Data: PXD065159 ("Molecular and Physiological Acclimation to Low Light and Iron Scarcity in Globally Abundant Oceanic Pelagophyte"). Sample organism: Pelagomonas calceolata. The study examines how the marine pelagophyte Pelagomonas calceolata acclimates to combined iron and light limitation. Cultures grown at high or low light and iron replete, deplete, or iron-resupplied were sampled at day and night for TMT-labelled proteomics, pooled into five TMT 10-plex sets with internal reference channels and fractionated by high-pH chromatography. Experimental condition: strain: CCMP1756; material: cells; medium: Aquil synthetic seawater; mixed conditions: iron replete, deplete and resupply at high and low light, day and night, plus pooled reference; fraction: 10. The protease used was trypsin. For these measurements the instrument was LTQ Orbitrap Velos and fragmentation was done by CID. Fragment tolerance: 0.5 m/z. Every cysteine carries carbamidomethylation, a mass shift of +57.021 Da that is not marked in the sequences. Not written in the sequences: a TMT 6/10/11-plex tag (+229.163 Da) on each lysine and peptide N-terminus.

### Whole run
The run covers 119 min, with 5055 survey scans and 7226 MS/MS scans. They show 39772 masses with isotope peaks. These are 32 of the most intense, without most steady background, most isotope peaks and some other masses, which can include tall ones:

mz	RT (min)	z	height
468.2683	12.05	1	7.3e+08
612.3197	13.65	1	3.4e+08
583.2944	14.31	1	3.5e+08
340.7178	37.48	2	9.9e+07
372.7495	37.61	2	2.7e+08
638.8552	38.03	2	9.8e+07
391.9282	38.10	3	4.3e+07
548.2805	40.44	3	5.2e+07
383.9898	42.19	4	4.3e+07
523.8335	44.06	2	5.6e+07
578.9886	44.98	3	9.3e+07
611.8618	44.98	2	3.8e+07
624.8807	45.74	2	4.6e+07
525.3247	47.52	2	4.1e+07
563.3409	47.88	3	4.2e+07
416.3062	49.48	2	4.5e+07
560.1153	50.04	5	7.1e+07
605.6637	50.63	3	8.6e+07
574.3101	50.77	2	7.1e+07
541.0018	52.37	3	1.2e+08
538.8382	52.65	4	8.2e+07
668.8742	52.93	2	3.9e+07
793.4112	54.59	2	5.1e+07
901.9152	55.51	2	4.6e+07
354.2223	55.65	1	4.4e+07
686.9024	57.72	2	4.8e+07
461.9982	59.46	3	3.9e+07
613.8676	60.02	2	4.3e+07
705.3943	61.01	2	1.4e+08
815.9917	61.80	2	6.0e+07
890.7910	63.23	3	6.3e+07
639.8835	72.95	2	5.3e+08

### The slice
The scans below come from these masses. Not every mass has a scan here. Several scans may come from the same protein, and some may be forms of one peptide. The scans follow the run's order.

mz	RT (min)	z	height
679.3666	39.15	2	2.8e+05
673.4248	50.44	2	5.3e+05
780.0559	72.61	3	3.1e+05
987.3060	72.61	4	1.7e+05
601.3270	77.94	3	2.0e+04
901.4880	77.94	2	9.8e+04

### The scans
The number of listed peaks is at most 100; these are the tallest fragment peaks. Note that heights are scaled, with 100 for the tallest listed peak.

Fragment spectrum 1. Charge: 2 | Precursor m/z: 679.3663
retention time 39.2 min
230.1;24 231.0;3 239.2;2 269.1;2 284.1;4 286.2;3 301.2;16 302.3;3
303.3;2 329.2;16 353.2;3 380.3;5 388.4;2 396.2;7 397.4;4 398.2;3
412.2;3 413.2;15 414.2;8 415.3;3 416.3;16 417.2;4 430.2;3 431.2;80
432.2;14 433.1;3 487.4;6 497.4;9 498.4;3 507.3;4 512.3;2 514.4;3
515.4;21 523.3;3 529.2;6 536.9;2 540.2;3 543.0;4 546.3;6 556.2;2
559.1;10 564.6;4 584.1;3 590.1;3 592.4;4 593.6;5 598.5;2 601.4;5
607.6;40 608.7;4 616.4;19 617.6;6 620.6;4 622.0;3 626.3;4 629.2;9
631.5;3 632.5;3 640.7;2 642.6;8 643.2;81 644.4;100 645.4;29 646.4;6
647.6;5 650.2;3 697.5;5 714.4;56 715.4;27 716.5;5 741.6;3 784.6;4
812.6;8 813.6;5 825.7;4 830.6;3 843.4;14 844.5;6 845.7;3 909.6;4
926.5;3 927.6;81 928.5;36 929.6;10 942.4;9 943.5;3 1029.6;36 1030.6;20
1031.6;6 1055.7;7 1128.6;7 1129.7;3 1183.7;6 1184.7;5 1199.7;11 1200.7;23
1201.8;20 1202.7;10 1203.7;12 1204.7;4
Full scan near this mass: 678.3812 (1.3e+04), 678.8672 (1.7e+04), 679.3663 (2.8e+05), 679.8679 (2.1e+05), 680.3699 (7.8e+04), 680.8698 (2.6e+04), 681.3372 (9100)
Match: VSVEPADQQR
Match confidence: 99%
Annotated peaks:
y2-NH3	286.2
a1	301.2
b1	329.2
y3-H2O	413.2
b2	416.3
b2 iso1	417.2
y3	431.2
y3 iso1	432.2
a3	487.4
b3-H2O	497.4
b3-H2O iso1	498.4
b3	515.4
y4	546.3
a4	616.4
b4	644.4
b4 iso1	645.4
y6	714.4
y6 iso1	715.4
b5	741.6
b6	812.6
b6 iso1	813.6
y7	843.4
y7 iso1	844.5
b7-H2O	909.6
b7	927.6
b7 iso1	928.5
y8	942.4
y8 iso1	943.5
y9	1029.6
y9 iso1	1030.6
b8	1055.7
b9	1183.7
b9 iso1	1184.7

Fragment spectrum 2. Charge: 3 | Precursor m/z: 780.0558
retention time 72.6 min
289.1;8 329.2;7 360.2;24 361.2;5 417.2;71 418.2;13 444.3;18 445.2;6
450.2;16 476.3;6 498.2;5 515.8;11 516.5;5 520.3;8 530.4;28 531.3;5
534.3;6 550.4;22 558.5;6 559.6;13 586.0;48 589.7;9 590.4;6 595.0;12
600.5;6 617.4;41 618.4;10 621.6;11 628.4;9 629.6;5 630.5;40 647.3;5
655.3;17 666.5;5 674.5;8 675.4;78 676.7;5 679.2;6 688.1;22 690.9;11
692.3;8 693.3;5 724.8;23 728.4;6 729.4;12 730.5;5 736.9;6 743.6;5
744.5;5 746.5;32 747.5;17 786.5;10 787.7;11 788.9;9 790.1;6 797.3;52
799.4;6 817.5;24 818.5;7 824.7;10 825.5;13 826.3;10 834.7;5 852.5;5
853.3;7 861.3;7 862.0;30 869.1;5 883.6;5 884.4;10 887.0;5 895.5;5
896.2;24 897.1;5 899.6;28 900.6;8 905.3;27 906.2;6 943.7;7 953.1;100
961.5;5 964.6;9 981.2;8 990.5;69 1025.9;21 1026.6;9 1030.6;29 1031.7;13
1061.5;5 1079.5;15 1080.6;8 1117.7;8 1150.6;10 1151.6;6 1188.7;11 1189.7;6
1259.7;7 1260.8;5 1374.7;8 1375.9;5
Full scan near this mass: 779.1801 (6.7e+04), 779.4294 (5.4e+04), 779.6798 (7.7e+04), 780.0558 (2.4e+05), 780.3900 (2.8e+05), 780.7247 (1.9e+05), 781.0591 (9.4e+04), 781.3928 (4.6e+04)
Match: VDPSTGLMSAADFAESLGANR
Match confidence: 99%
Annotated peaks:
b1	329.2
y3	360.2
y3 iso1	361.2
y4	417.2
y4 iso1	418.2
b2	444.3
b2 iso1	445.2
y5	530.4
b10-H2O++	586.0
b10++	595.0
y6	617.4
y6 iso1	618.4
b11-H2O++	621.6
b4	628.4
b4 iso1	629.6
b11++	630.5
b12++	688.1
y7-H2O	728.4
b5 or y7-NH3	729.4
y7	746.5
y7 iso1	747.5
b6	786.5
b14++	797.3
y8	817.5
y8 iso1	818.5
b7 or y18++	899.6
b16++	905.3
b17++	961.5
y9	964.6
b18-H2O++	981.2
b18++	990.5
b19++	1025.9
b8	1030.6
b8 iso1	1031.7
y10-H2O	1061.5
y10	1079.5
y10 iso1	1080.6
b9	1117.7
y11	1150.6
y11 iso1	1151.6
b10	1188.7
b10 iso1	1189.7
b11	1259.7
b11 iso1	1260.8
b12	1374.7
b12 iso1	1375.9

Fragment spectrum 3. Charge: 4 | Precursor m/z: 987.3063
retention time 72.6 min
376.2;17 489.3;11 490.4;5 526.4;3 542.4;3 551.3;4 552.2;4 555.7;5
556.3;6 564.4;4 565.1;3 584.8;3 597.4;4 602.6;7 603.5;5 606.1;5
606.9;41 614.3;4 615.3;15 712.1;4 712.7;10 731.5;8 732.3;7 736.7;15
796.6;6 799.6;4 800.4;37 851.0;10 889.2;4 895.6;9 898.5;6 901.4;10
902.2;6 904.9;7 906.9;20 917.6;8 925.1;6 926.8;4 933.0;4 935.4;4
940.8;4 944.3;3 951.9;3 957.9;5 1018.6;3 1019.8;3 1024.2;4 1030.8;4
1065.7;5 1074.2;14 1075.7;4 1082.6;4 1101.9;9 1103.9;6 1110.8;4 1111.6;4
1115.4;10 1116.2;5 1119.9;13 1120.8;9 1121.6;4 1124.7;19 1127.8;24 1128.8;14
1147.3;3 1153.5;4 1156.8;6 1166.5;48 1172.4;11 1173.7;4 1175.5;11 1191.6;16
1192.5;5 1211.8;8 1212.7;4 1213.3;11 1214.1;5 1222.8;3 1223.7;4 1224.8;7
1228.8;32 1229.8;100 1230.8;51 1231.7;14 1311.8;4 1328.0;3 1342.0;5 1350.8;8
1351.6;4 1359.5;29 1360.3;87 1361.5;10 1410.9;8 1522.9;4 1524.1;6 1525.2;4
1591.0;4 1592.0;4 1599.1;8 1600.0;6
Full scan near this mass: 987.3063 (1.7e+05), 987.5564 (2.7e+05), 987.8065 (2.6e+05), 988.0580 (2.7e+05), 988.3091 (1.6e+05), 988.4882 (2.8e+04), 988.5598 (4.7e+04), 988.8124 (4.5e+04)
Match: ALQGLGEETTPPVPLTAQLTTPSSVTPLDAEIIK
Match confidence: 99%
Annotated peaks:
y1	376.2
y2	489.3
y2 iso1	490.4
b3	542.4
y3	602.6
y9++ or b10++	615.3
b5 or b12++	712.7
y4	731.5
y13++	800.4
y15++	901.4
y6	917.6
y7	1030.8
b20-H2O++	1115.4
y8	1127.8
b10-H2O or y9-NH3	1211.8
y9	1228.8
b10	1229.8
b10 iso1	1230.8
y10	1328.0
y24++	1359.5
b13	1522.9
y13	1599.1
y13 iso1	1600.0

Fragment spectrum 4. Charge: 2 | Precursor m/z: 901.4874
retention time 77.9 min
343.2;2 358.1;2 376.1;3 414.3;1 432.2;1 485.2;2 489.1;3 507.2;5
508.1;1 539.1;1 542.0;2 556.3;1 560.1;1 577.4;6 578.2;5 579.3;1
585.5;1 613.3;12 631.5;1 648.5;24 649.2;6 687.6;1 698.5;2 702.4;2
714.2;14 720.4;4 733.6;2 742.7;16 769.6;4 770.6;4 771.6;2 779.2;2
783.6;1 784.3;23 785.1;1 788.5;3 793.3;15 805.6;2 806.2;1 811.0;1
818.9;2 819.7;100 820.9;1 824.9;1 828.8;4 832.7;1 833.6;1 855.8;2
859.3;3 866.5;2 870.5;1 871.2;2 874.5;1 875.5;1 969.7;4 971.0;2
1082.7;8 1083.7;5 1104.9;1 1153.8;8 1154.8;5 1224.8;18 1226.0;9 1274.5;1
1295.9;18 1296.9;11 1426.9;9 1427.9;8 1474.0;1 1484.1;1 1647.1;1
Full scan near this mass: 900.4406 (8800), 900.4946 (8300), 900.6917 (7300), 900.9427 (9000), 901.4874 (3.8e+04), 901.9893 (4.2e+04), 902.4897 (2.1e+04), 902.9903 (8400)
Match: VGAGALAEALAAAMGTAQ
Match confidence: 99%
Annotated peaks:
y5-H2O	489.1
y5	507.2
y5 iso1	508.1
y8	720.4
b7	769.6
b9	969.7
b10	1082.7
b10 iso1	1083.7
b11	1153.8
b11 iso1	1154.8
b12	1224.8
b12 iso1	1226.0
b13	1295.9
b13 iso1	1296.9
b14	1426.9
b14 iso1	1427.9

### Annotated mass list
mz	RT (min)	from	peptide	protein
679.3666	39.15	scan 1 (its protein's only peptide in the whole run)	VSVEPADQQR	Uncharacterized protein (A0A7S4ECF9) (rests on one peptide)
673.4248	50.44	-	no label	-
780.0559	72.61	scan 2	VDPSTGLMSAADFAESLGANR	Splicing factor 3A subunit 1 (A0A8J2SH94)
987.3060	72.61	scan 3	ALQGLGEETTPPVPLTAQLTTPSSVTPLDAEIIK	Splicing factor 3A subunit 1 (A0A8J2SH94)
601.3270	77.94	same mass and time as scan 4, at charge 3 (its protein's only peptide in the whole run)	VGAGALAEALAAAMGTAQ	Uncharacterized protein (A0A7S4E3E8) (rests on one peptide)
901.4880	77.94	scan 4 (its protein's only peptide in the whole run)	VGAGALAEALAAAMGTAQ	Uncharacterized protein (A0A7S4E3E8) (rests on one peptide)

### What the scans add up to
- Scans 2 and 3: 2 peptides of Splicing factor 3A subunit 1 (PECAL_3P07790, A0A8J2SH94). These scans cover residues 133-166 and 584-604 of its 693 residues.